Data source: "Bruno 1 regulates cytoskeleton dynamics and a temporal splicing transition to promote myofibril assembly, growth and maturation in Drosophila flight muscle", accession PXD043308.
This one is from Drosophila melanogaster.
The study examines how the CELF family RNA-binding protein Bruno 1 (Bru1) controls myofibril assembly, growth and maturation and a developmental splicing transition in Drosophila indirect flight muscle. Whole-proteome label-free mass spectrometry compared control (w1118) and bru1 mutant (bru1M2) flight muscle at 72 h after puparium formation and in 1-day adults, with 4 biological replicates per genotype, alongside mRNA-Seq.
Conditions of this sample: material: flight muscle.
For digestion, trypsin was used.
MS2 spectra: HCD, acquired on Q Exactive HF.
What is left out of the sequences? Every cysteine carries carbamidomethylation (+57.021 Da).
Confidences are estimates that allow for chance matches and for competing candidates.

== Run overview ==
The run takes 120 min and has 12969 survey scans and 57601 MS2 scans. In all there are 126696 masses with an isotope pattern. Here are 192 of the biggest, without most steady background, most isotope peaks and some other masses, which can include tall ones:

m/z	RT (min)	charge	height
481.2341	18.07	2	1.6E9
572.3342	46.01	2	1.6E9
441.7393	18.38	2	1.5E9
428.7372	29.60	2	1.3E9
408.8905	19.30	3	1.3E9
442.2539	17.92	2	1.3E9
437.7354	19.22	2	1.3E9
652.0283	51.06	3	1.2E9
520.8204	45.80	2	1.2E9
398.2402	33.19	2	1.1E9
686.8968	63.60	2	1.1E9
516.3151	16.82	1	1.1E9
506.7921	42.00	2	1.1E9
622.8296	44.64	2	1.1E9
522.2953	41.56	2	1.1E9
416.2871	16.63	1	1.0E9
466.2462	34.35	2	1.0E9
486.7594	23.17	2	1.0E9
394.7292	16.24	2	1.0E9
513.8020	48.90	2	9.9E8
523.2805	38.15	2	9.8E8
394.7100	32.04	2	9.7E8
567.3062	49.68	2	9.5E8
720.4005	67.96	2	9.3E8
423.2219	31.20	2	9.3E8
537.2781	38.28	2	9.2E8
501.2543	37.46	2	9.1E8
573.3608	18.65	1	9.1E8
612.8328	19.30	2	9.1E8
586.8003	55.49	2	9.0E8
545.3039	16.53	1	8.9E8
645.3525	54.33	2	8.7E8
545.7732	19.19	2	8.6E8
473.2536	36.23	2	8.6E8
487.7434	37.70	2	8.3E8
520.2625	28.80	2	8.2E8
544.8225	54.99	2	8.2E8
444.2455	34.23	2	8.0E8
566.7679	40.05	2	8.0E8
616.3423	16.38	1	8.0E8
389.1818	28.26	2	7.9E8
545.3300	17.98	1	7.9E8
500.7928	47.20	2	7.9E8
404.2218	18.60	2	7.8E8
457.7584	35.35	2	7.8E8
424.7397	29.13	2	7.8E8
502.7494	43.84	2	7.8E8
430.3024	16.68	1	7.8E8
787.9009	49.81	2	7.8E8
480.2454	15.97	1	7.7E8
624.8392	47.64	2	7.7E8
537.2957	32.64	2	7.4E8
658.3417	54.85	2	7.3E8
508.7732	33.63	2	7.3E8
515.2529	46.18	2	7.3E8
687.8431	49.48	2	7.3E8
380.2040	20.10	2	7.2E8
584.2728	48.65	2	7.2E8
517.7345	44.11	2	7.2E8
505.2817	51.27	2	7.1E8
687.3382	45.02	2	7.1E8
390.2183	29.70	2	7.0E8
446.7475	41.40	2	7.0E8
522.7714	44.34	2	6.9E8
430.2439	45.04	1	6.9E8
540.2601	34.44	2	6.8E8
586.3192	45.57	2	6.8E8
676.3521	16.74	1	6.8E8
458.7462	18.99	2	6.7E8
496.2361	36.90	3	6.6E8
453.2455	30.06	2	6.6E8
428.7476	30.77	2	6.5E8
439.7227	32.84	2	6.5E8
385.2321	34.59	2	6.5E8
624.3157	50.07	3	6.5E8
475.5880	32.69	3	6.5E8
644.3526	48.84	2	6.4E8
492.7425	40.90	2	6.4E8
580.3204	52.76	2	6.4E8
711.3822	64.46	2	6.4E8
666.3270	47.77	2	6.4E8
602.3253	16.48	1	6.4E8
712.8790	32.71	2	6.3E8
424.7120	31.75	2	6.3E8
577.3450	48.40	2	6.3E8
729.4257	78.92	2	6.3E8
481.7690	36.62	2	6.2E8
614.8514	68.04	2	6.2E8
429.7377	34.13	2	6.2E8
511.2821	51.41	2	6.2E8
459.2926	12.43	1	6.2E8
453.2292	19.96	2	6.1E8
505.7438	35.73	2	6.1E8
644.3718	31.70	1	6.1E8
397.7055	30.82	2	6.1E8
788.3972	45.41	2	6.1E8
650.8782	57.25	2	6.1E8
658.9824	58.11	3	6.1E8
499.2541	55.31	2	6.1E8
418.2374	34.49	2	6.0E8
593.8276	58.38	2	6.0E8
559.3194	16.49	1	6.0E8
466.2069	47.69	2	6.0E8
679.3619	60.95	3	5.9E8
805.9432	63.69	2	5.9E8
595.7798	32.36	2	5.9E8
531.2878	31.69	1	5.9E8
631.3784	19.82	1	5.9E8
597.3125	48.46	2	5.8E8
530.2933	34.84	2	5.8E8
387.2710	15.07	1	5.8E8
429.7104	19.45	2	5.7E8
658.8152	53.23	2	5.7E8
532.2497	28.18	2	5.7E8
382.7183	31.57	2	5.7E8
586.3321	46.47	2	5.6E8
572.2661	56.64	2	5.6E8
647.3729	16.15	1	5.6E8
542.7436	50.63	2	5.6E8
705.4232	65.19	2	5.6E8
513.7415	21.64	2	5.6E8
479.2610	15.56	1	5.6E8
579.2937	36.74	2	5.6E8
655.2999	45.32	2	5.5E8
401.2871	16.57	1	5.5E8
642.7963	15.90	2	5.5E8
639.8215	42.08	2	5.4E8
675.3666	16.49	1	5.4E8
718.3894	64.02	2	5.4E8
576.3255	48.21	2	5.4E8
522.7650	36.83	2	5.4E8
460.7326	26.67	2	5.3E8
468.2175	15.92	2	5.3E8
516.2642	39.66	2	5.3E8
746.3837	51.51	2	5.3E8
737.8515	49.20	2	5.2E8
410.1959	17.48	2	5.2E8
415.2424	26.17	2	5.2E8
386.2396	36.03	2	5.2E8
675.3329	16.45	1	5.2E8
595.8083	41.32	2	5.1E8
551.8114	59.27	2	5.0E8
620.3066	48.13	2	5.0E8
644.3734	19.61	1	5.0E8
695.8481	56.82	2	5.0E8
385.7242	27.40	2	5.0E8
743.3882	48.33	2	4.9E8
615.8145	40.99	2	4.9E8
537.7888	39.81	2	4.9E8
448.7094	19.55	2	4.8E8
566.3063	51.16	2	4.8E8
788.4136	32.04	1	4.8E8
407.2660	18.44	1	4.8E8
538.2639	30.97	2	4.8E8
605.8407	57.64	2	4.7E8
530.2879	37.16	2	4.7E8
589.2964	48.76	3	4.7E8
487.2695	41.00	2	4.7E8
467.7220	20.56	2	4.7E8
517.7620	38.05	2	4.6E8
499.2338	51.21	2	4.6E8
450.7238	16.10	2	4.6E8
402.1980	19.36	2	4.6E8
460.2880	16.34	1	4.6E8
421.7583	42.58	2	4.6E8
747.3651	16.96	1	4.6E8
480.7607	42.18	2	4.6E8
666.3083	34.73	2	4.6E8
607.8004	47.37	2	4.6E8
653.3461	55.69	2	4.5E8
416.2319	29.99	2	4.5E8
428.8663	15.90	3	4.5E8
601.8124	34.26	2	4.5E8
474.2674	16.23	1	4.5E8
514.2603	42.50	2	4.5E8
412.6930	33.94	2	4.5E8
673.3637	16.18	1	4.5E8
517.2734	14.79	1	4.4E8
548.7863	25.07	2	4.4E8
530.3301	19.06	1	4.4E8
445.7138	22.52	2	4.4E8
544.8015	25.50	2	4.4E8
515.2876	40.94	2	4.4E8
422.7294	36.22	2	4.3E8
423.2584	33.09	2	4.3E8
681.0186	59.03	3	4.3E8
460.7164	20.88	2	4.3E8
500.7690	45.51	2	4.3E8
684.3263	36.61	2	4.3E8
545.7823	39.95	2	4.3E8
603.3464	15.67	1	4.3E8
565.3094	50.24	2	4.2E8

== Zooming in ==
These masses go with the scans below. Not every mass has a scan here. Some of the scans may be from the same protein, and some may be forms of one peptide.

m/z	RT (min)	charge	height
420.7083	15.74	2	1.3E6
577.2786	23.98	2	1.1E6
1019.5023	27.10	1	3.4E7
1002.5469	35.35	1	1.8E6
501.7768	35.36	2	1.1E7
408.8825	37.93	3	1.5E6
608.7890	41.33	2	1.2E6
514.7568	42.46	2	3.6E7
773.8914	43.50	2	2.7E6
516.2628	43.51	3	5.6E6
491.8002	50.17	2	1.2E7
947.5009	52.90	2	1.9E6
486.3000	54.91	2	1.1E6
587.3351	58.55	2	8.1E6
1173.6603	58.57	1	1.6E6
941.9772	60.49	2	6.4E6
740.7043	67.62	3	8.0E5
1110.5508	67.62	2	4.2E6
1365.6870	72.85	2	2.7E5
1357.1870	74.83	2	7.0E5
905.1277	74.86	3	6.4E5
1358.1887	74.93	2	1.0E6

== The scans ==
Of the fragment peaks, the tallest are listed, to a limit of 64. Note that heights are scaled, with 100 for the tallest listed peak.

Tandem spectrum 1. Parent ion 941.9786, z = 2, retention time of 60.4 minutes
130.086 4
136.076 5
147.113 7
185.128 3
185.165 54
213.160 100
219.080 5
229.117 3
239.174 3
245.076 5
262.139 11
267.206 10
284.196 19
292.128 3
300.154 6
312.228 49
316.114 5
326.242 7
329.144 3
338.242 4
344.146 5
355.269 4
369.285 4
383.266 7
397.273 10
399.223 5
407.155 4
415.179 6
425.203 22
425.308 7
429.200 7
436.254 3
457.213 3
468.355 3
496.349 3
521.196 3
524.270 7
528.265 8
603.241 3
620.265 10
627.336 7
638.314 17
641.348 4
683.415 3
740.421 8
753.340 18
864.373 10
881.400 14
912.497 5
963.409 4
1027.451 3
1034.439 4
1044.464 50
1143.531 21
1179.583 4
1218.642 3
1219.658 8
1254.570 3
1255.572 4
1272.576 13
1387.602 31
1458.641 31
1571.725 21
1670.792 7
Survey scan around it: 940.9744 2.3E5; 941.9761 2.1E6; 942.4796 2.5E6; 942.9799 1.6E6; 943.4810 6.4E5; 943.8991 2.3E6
Assignment: VLVLADEVYQDNVYDK - confident, 99%
Protein: alanine transaminase (Alat, Q8T9D5)
Fragment ions: y1-NH3 (130.086), imm Y (136.076), y1 (147.113), int(LA) (185.128), a2 (185.165), b2 (213.160), int(EV) (229.117), int(DE) (245.076), y2 (262.139), int(VLA) (284.196), int(YQ) (292.128), int(LAD) (300.154), b3 (312.228), int(ADE) (316.114), int(LVL) (326.242), int(DNV) (329.144), int(DEV) (344.146), int(VLAD) (399.223), int(YQD) (407.155), y3 (425.203), b4 (425.308), int(LADE) (429.200), a5 (468.355), b5 (496.349), int(YQDN) (521.196), y4 (524.270), y5 (638.314), b7 (740.421), y6 (753.340), y7-NH3 (864.373), y7 (881.400), y8 (1044.464), y9 (1143.531), y10-H2O (1254.570), y10-H2O 13C (1255.572), y10 (1272.576), y11 (1387.602), y12 (1458.641), y13 (1571.725), y14 (1670.792)

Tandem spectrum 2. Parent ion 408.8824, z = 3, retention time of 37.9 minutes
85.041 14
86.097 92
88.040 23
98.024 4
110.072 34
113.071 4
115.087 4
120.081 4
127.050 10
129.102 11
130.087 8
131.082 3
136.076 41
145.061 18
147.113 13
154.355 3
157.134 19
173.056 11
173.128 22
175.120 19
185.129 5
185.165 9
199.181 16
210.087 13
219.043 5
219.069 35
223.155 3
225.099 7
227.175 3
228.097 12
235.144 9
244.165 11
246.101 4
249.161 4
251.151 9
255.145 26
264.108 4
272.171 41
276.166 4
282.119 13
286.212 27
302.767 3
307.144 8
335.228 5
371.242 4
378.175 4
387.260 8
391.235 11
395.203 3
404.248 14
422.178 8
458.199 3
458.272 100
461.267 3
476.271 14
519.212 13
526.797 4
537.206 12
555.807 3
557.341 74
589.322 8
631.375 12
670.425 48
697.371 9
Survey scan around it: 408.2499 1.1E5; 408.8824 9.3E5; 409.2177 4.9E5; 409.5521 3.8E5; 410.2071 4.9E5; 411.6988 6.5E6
Assignment: DGTGSHLVSVPR - confident, 99%
Protein: 26S proteasome non-ATPase regulatory subunit 4 (Rpn10, P55035)
Fragment ions: imm L/I (86.097), a1 (88.040), imm H (110.072), a2 (145.061), b2 (173.056), y1 (175.120), int(HL-CO) (223.155), int(SH) (225.099), int(HL) (251.151), y2-NH3 (255.145), int(GSH-H2O) (264.108), y2 (272.171), int(GSH) (282.119), y3 (371.242), int(GSHL) (395.203), y7++ (404.248), y4 (458.272), y9++ (476.271), y10++ (526.797), b6-H2O (537.206), y5 (557.341), y6 (670.425)

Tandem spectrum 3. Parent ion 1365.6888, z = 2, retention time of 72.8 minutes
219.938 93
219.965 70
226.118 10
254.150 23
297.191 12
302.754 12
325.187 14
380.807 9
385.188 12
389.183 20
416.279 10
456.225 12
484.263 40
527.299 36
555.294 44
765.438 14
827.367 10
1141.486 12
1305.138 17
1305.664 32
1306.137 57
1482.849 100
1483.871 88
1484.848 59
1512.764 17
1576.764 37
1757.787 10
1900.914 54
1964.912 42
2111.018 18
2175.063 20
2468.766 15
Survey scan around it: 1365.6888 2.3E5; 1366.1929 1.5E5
Assignment: APGVMVPIPQYPLYSATISEYGM(ox)TK as its M+1 isotope - probable, 85%
Protein: alanine transaminase (Alat, Q8T9D5)
Fragment ions: b3 (226.118), a4 (297.191), b4 (325.187), b5 (456.225), a6 (527.299), b6 (555.294), b8 (765.438), y14-CH4SO (1512.764), y14 (1576.764), y17 (1964.912), y19 (2175.063)

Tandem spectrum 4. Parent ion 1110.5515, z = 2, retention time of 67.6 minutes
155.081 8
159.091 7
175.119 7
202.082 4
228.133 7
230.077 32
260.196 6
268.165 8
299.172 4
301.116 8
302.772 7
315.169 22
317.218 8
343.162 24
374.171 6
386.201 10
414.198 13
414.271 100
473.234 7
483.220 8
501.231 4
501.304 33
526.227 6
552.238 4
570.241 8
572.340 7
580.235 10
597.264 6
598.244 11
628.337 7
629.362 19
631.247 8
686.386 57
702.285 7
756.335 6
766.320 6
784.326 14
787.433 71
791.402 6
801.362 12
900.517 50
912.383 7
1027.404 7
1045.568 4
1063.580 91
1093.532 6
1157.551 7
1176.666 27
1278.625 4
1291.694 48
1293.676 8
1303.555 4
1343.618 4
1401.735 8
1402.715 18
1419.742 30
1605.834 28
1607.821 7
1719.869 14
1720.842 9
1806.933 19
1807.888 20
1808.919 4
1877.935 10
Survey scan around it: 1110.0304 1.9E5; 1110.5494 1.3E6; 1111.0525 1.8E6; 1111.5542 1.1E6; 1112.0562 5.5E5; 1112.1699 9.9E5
Assignment: DGGIASNWQDIYLTGGASPGIK - confident, 99%
Protein: alanine transaminase (Alat, Q8T9D5)
Fragment ions: int(PG) (155.081), imm W (159.091), a3 (202.082), int(GGI) (228.133), b3 (230.077), y2 (260.196), int(PGI) (268.165), int(GGIA) (299.172), a4 (315.169), y3 (317.218), b4 (343.162), a5 (386.201), b5 (414.198), y4 (414.271), a6 (473.234), b6-H2O (483.220), b6 (501.231), y5 (501.304), y6 (572.340), b7-H2O (597.264), b7-NH3 (598.244), y7 (629.362), y8 (686.386), b8-NH3 (784.326), y9 (787.433), b8 (801.362), y10 (900.517), b9-NH3 (912.383), b10-NH3 (1027.404), y11-H2O (1045.568), y11 (1063.580), y12 (1176.666), y13 (1291.694), b12-NH3 (1303.555), y14-H2O (1401.735), y14-NH3 (1402.715), y14 (1419.742), y15 (1605.834), y16 (1719.869), y18 (1877.935)

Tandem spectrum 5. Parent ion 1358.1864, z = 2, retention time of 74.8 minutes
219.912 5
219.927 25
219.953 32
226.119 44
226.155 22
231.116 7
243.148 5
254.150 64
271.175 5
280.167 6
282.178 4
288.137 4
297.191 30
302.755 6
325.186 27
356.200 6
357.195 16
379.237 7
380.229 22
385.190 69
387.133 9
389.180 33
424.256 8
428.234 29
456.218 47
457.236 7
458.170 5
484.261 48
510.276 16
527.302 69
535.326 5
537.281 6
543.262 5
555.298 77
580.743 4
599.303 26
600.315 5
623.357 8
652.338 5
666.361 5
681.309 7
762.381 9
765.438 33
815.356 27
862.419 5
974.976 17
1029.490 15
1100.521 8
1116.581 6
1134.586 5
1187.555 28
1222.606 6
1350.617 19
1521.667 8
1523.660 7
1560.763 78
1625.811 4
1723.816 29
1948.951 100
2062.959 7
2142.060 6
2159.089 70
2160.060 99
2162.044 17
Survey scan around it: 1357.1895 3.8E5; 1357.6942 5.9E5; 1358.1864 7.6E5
Assignment: APGVMVPIPQYPLYSATISEYGMTK as its M+2 isotope - confident, 99%
Protein: alanine transaminase (Alat, Q8T9D5)
Fragment ions: b3 (226.119), int(VM) (231.116), int(PGV) (254.150), int(GVM) (288.137), a4 (297.191), b4 (325.186), int(PGVM) (385.190), int(PQY) (389.180), int(PGVMV) (484.261), a6 (527.302), b6-H2O (537.281), b6 (555.298), b7 (652.338), int(PQYPLY) (762.381), b8 (765.438), y7 (815.356), y15++ (862.419), y17++ (974.976), y9 (1029.490), y10 (1100.521), y11 (1187.555), y12 (1350.617), y14 (1560.763), y15 (1723.816), y17 (1948.951), y19-NH3 (2142.060), y19 (2159.089)

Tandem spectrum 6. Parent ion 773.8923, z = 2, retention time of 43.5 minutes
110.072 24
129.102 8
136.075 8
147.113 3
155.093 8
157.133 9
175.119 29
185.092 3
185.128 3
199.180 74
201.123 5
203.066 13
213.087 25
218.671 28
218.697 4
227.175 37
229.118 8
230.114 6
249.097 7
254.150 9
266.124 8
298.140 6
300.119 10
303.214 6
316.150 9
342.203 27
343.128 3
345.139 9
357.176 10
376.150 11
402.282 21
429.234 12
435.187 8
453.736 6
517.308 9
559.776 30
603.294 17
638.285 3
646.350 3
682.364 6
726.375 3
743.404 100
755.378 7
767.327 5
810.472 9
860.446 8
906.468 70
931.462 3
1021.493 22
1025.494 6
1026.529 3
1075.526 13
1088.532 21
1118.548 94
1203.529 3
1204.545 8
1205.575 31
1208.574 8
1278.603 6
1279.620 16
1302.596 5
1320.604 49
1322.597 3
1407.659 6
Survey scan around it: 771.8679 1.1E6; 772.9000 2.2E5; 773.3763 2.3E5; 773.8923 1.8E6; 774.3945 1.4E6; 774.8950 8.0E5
Assignment: LLDSPDYPEDVK(fo)K - probable, 85%
Protein: alanine transaminase (Alat, Q8T9D5)
Fragment ions: y1-H2O (129.102), imm Y (136.075), y1 (147.113), int(SP) (185.092), a2 (199.180), int(LD-CO) (201.123), int(DS) (203.066), int(PD) (213.087), b2 (227.175), int(LD) (229.118), int(LDS-H2O) (298.140), int(LDS) (316.150), b3 (342.203), y3 (402.282), b4 (429.234), y7++ (453.736), y4 (517.308), y9++ (559.776), y10++ (603.294), y5 (646.350), y6-NH3 (726.375), y6 (743.404), y7 (906.468), y8 (1021.493), y9 (1118.548), y10 (1205.575), y11-H2O (1302.596), y11 (1320.604)

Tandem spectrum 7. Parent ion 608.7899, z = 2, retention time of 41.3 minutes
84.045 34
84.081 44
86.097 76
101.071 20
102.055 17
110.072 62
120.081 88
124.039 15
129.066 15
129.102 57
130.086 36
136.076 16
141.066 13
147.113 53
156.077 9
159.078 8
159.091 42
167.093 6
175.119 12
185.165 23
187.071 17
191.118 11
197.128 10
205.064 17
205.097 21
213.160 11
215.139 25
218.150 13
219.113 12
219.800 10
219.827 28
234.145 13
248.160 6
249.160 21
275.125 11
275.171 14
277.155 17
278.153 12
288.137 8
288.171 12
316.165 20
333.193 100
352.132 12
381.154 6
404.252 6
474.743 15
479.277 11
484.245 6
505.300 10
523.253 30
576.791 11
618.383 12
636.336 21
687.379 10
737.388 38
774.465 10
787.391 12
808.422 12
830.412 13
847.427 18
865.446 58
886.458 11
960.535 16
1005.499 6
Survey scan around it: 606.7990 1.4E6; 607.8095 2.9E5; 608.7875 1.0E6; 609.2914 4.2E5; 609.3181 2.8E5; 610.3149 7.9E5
Assignment: FGM(ox)GATLSGTMK - confident, 99%
Protein: Very long-chain specific acyl-CoA dehydrogenase, mitochondrial (CG7461-RB, C9QPI7)
Fragment ions: imm K-NH3 (84.081), imm L/I (86.097), imm F (120.081), y1-H2O (129.102), y1-NH3 (130.086), y1 (147.113), b2 (205.097), y2 (278.153), b3 (352.132), y5 (523.253), precursor-CH4SO++ (576.791), y6 (636.336), y7 (737.388), y8 (808.422), y9-H2O (847.427), y9 (865.446), y11-CH4SO (1005.499)

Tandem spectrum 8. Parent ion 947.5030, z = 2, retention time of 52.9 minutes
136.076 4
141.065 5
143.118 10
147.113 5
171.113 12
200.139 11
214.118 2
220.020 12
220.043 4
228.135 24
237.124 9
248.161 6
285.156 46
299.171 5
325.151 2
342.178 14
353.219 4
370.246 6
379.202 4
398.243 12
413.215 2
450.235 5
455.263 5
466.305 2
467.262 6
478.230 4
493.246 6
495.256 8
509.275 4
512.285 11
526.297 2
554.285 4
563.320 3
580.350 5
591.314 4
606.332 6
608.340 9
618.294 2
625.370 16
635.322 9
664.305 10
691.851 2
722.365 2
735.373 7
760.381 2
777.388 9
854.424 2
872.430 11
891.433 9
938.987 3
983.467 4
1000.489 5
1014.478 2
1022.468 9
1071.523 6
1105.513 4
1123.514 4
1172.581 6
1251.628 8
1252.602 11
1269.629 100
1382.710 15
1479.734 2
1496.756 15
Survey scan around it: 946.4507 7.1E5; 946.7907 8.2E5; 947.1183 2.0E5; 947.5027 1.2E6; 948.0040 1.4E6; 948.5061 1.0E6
Assignment: AVNLNLPTAQHELNMTK - probable, 90%
Protein: Very long-chain specific acyl-CoA dehydrogenase, mitochondrial (CG7461-RB, C9QPI7)
Fragment ions: a2 (143.118), y1 (147.113), b2 (171.113), int(NL-CO) (200.139), int(VN) (214.118), int(NL) (228.135), y2 (248.161), b3 (285.156), int(NLN) (342.178), a4 (370.246), y3 (379.202), b4 (398.243), int(NLNL) (455.263), y4 (493.246), b5-NH3 (495.256), b5 (512.285), y5 (606.332), b6-NH3 (608.340), b6 (625.370), y11++ (635.322), int(PTAQHE) (664.305), y6 (735.373), y7-H2O (854.424), y7 (872.430), precursor-NH3++ (938.987), y8-NH3 (983.467), y8 (1000.489), y9 (1071.523), y10 (1172.581), y11-H2O (1251.628), y11-NH3 (1252.602), y11 (1269.629), y12 (1382.710), y13-NH3 (1479.734), y13 (1496.756)

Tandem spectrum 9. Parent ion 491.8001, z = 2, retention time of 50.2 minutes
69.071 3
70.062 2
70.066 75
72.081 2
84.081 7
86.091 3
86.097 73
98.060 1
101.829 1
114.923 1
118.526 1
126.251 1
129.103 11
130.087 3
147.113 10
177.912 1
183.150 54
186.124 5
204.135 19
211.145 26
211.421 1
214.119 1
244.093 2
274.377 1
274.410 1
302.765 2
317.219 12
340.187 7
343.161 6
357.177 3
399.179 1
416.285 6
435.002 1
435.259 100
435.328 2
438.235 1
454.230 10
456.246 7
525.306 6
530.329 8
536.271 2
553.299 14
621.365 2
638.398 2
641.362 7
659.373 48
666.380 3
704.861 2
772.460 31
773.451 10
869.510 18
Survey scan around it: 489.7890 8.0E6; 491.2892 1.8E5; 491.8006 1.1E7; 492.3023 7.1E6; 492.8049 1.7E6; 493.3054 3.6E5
Assignment: IPIENVLGK - confident, 99%
Protein: Very long-chain specific acyl-CoA dehydrogenase, mitochondrial (CG7461-RB, C9QPI7)
Fragment ions: imm P (70.066), imm V (72.081), imm K-NH3 (84.081), imm L/I (86.097), y1-H2O (129.103), y1-NH3 (130.087), y1 (147.113), a2 (183.150), y2-H2O (186.124), y2 (204.135), b2 (211.145), int(NV) (214.119), int(EN) (244.093), y3 (317.219), int(PIE) (340.187), int(ENV) (343.161), int(IEN) (357.177), y4 (416.285), y8++ (435.259), int(PIEN) (454.230), int(IENV) (456.246), y5 (530.329), int(PIENV) (553.299), y6-H2O (641.362), y6 (659.373), b6 (666.380), y7 (772.460), y8 (869.510)

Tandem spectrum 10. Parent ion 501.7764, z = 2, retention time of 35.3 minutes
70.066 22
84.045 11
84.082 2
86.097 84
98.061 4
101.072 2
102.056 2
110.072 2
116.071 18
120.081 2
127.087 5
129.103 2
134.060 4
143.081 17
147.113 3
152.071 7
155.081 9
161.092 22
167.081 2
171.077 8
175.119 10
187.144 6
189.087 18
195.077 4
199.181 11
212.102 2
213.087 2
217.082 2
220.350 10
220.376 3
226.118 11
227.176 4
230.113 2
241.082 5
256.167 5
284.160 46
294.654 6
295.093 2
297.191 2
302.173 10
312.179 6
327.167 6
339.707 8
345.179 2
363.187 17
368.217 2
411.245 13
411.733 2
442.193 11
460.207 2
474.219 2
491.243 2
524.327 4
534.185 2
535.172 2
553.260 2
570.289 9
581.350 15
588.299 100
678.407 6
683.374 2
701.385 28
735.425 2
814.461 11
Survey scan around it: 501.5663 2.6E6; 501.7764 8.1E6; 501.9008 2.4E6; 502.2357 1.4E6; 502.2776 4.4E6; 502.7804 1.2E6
Assignment: STILPQTDK - confident, 99%
Protein: alanine transaminase (Alat, Q8T9D5)
Fragment ions: imm P (70.066), imm Q-NH3 (84.045), imm K-NH3 (84.082), imm L/I (86.097), imm Q (101.072), y1-H2O (129.103), y1 (147.113), a2 (161.092), b2-H2O (171.077), b2 (189.087), int(IL-CO) (199.181), int(QT-H2O) (212.102), int(TD) (217.082), int(PQ) (226.118), int(IL) (227.176), int(QT) (230.113), b3-H2O (284.160), y5++ (294.654), b3 (302.173), int(PQT) (327.167), y3-H2O (345.179), y3 (363.187), int(PQTD) (442.193), y4-NH3 (474.219), y4 (491.243), y5-H2O (570.289), y5 (588.299), y6-H2O (683.374), y6 (701.385), y7 (814.461)

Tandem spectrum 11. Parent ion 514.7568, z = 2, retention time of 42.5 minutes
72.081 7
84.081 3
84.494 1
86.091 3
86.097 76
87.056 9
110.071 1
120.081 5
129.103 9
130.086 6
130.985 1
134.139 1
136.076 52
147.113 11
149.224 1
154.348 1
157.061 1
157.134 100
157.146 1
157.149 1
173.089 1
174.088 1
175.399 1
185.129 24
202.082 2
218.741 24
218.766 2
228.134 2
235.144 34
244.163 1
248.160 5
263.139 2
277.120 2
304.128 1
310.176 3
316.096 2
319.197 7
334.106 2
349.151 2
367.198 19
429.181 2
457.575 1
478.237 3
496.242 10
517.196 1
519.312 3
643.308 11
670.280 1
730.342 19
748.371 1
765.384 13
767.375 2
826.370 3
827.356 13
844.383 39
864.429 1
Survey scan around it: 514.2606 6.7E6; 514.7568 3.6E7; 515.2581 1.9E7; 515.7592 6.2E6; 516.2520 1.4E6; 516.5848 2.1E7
Assignment: ALNSFEGYK - confident, 99%
Protein: alanine transaminase (Alat, Q8T9D5)
Fragment ions: imm K-NH3 (84.081), imm L/I (86.097), imm N (87.056), imm F (120.081), y1-H2O (129.103), y1-NH3 (130.086), imm Y (136.076), y1 (147.113), a2 (157.134), int(NS-CO) (174.088), b2 (185.129), int(NS) (202.082), int(LN) (228.134), int(FE) (277.120), y2 (310.176), int(NSF) (349.151), y3 (367.198), y4 (496.242), y5 (643.308), y6 (730.342), y7-H2O (826.370), y7-NH3 (827.356), y7 (844.383)

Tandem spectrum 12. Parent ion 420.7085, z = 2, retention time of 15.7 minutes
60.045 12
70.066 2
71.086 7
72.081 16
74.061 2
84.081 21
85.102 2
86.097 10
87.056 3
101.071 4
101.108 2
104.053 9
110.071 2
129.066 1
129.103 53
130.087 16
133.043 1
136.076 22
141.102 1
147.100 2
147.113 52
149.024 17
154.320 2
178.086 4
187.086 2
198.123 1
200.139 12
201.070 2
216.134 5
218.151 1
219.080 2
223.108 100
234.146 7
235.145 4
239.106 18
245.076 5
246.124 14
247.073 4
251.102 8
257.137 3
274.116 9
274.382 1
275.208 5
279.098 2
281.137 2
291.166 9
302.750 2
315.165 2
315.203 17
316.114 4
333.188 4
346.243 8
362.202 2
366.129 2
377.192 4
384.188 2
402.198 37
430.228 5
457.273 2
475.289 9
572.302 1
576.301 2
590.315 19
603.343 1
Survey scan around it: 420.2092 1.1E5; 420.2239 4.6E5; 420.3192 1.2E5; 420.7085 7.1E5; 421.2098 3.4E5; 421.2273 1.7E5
Assignment: SYDEAKK - confident, 99%
Protein: alanine transaminase (Alat, Q8T9D5)
Fragment ions: a1 (60.045), imm K-NH3 (84.081), imm K (101.108), y1-H2O (129.103), y1-NH3 (130.087), imm Y (136.076), y1 (147.113), int(AK) (200.139), a2 (223.108), int(DE) (245.076), b2 (251.102), y2 (275.208), int(YD) (279.098), int(DEA) (316.114), y3 (346.243), b3 (366.129), y6++ (377.192), y4-H2O (457.273), y4 (475.289), y5-H2O (572.302), y5 (590.315)

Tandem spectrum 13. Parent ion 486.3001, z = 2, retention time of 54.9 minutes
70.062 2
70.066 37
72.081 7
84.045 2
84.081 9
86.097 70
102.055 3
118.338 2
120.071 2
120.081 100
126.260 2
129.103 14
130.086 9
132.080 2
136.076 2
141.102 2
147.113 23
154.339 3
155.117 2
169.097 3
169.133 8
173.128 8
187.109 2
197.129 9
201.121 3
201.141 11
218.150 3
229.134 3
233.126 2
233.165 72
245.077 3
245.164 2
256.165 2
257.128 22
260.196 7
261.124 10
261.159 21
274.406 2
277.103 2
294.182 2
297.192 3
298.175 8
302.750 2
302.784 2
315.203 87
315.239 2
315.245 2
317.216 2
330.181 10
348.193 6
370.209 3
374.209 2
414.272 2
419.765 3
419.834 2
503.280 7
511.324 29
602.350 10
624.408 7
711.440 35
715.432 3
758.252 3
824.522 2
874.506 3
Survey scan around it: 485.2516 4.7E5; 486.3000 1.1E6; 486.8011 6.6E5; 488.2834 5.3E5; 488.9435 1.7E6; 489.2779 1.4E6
Assignment: FLSLPVPAK - confident, 99%
Protein: HL04814p (slf, Q8SZK9)
Fragment ions: imm P (70.066), imm V (72.081), imm K-NH3 (84.081), imm L/I (86.097), imm F (120.081), y1-H2O (129.103), y1-NH3 (130.086), int(PA-CO) (141.102), y1 (147.113), int(PA) (169.097), int(PV-CO) (169.133), int(PV) (197.129), y2-NH3 (201.121), y2 (218.150), a2 (233.165), y5++ (256.165), b2 (261.159), int(PVP) (294.182), y3-H2O (297.192), y3-NH3 (298.175), y3 (315.203), b3-H2O (330.181), b3 (348.193), y4 (414.272), y5 (511.324), y6 (624.408), y7 (711.440), y8 (824.522)

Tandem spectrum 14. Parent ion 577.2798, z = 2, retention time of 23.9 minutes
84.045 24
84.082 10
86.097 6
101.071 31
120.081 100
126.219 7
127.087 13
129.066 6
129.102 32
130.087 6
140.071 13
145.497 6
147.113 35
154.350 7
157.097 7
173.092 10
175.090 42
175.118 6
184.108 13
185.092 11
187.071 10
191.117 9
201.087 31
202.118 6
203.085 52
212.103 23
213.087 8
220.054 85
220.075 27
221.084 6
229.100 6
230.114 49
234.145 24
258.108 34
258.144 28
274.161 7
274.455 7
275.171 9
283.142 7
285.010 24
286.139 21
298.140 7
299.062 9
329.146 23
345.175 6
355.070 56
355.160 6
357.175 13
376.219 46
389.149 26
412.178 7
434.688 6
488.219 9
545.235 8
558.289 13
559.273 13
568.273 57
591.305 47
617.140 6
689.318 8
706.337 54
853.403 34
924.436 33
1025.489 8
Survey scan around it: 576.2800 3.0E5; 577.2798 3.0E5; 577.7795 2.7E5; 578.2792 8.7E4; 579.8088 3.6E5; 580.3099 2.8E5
Assignment: GATEAYLWDK - unlikely, 35%
Protein: Acetyl-CoA carboxylase, isoform A (Acc, A1Z784), if the peptide is right
Fragment ions: imm E-H2O (84.045), imm K-NH3 (84.082), imm L/I (86.097), a2 (101.071), b2 (129.066), y1-H2O (129.102), y1-NH3 (130.087), y1 (147.113), a3 (202.118), b3-H2O (212.103), b3 (230.114), b5-H2O (412.178), precursor-H2O++ (568.273), b7 (706.337), y7 (924.436), y8 (1025.489)

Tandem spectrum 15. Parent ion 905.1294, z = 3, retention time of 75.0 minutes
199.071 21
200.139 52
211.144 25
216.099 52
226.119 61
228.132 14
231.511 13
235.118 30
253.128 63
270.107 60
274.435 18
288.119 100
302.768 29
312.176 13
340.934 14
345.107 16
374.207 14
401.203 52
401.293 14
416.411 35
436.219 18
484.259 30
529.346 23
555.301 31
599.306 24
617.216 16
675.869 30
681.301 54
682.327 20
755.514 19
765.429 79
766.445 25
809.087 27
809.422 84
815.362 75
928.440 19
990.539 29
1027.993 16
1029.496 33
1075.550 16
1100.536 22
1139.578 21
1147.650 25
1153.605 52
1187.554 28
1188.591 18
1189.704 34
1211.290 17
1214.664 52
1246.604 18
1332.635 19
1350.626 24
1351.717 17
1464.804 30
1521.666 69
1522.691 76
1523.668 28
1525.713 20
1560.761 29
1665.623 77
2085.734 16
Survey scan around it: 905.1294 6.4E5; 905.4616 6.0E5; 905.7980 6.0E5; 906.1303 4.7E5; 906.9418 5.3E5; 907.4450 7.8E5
Assignment: APGVMVPIPQYPLYSATISEYGMTK - confident, 99%
Protein: alanine transaminase (Alat, Q8T9D5)
Fragment ions: b3 (226.119), int(YPL) (374.207), y4 (436.219), int(PGVMV) (484.259), b6 (555.301), b8 (765.429), y7 (815.362), y8 (928.440), b10 (990.539), y9 (1029.496), y10 (1100.536), b11 (1153.605), y11 (1187.554), y12-H2O (1332.635), y12 (1350.626), y14 (1560.761)

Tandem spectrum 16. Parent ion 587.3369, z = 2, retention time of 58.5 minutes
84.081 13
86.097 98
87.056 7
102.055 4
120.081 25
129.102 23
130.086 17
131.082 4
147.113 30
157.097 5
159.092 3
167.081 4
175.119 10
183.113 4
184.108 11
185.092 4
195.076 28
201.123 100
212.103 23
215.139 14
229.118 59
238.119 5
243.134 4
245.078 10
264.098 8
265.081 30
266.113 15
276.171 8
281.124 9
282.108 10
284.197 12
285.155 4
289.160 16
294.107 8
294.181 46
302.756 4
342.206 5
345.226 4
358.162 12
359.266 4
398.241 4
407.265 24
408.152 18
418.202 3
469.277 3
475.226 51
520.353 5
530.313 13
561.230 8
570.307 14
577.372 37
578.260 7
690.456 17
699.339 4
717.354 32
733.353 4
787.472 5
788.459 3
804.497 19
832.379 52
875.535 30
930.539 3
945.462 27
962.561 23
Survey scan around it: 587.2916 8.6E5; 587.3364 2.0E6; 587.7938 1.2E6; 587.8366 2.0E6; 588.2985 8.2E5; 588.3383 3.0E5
Assignment: NPSANLGLIFK - confident, 99%
Protein: Very long-chain specific acyl-CoA dehydrogenase, mitochondrial (CG7461-RB, C9QPI7)
Fragment ions: imm K-NH3 (84.081), imm L/I (86.097), a1 (87.056), imm F (120.081), y1-H2O (129.102), y1-NH3 (130.086), y1 (147.113), int(PS-CO) (157.097), int(PS-H2O) (167.081), a2 (184.108), int(PS) (185.092), b2-NH3 (195.076), b2 (212.103), y2-H2O (276.171), b3-H2O (281.124), b3-NH3 (282.108), int(LGL) (284.197), int(NLG) (285.155), y2 (294.181), int(NLGL) (398.241), y3 (407.265), y4 (520.353), y10++ (530.313), y5 (577.372), y6 (690.456), y7-NH3 (787.472), y7 (804.497), y8 (875.535), y9 (962.561)

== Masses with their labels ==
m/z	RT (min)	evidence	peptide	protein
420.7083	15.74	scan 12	SYDEAKK	Alat
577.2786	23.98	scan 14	GATEAYLWDK (only a guess)	Acc, if the peptide is right
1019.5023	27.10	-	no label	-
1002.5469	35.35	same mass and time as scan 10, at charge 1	STILPQTDK	Alat
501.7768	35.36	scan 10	STILPQTDK	Alat
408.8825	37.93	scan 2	DGTGSHLVSVPR	Rpn10
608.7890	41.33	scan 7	FGM(ox)GATLSGTMK	Very long-chain specific acyl-CoA dehydrogenase, mitochondrial (C9QPI7)
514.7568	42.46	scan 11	ALNSFEGYK	Alat
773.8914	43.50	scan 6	LLDSPDYPEDVK(fo)K	Alat
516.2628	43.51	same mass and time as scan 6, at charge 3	LLDSPDYPEDVK(fo)K	Alat
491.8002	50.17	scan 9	IPIENVLGK	Very long-chain specific acyl-CoA dehydrogenase, mitochondrial (C9QPI7)
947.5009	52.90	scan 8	AVNLNLPTAQHELNMTK	Very long-chain specific acyl-CoA dehydrogenase, mitochondrial (C9QPI7)
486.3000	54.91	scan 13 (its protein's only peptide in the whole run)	FLSLPVPAK	slf (rests on one peptide)
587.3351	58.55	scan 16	NPSANLGLIFK	Very long-chain specific acyl-CoA dehydrogenase, mitochondrial (C9QPI7)
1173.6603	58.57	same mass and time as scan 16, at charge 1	NPSANLGLIFK	Very long-chain specific acyl-CoA dehydrogenase, mitochondrial (C9QPI7)
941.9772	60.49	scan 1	VLVLADEVYQDNVYDK	Alat
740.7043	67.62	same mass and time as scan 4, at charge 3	DGGIASNWQDIYLTGGASPGIK	Alat
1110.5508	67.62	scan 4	DGGIASNWQDIYLTGGASPGIK	Alat
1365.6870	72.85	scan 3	APGVMVPIPQYPLYSATISEYGM(ox)TK as its M+1 isotope	Alat
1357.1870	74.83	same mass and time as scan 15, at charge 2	APGVMVPIPQYPLYSATISEYGMTK	Alat
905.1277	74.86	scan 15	APGVMVPIPQYPLYSATISEYGMTK	Alat
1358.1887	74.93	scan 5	APGVMVPIPQYPLYSATISEYGMTK as its M+2 isotope	Alat

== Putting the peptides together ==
- Scans 1, 3, 4, 5, 6, 10, 11, 12 and 15: 7 peptides of alanine transaminase (Alat, Q8T9D5). These scans cover residues 167-179, 217-238, 252-276, 297-303, 340-355, 468-476 and 540-548 of its 568 residues.
- Scans 7, 8, 9 and 16: 4 peptides of Very long-chain specific acyl-CoA dehydrogenase, mitochondrial (CG7461-RB, C9QPI7). These scans cover residues 307-315, 332-343, 483-493 and 577-593 of its 644 residues.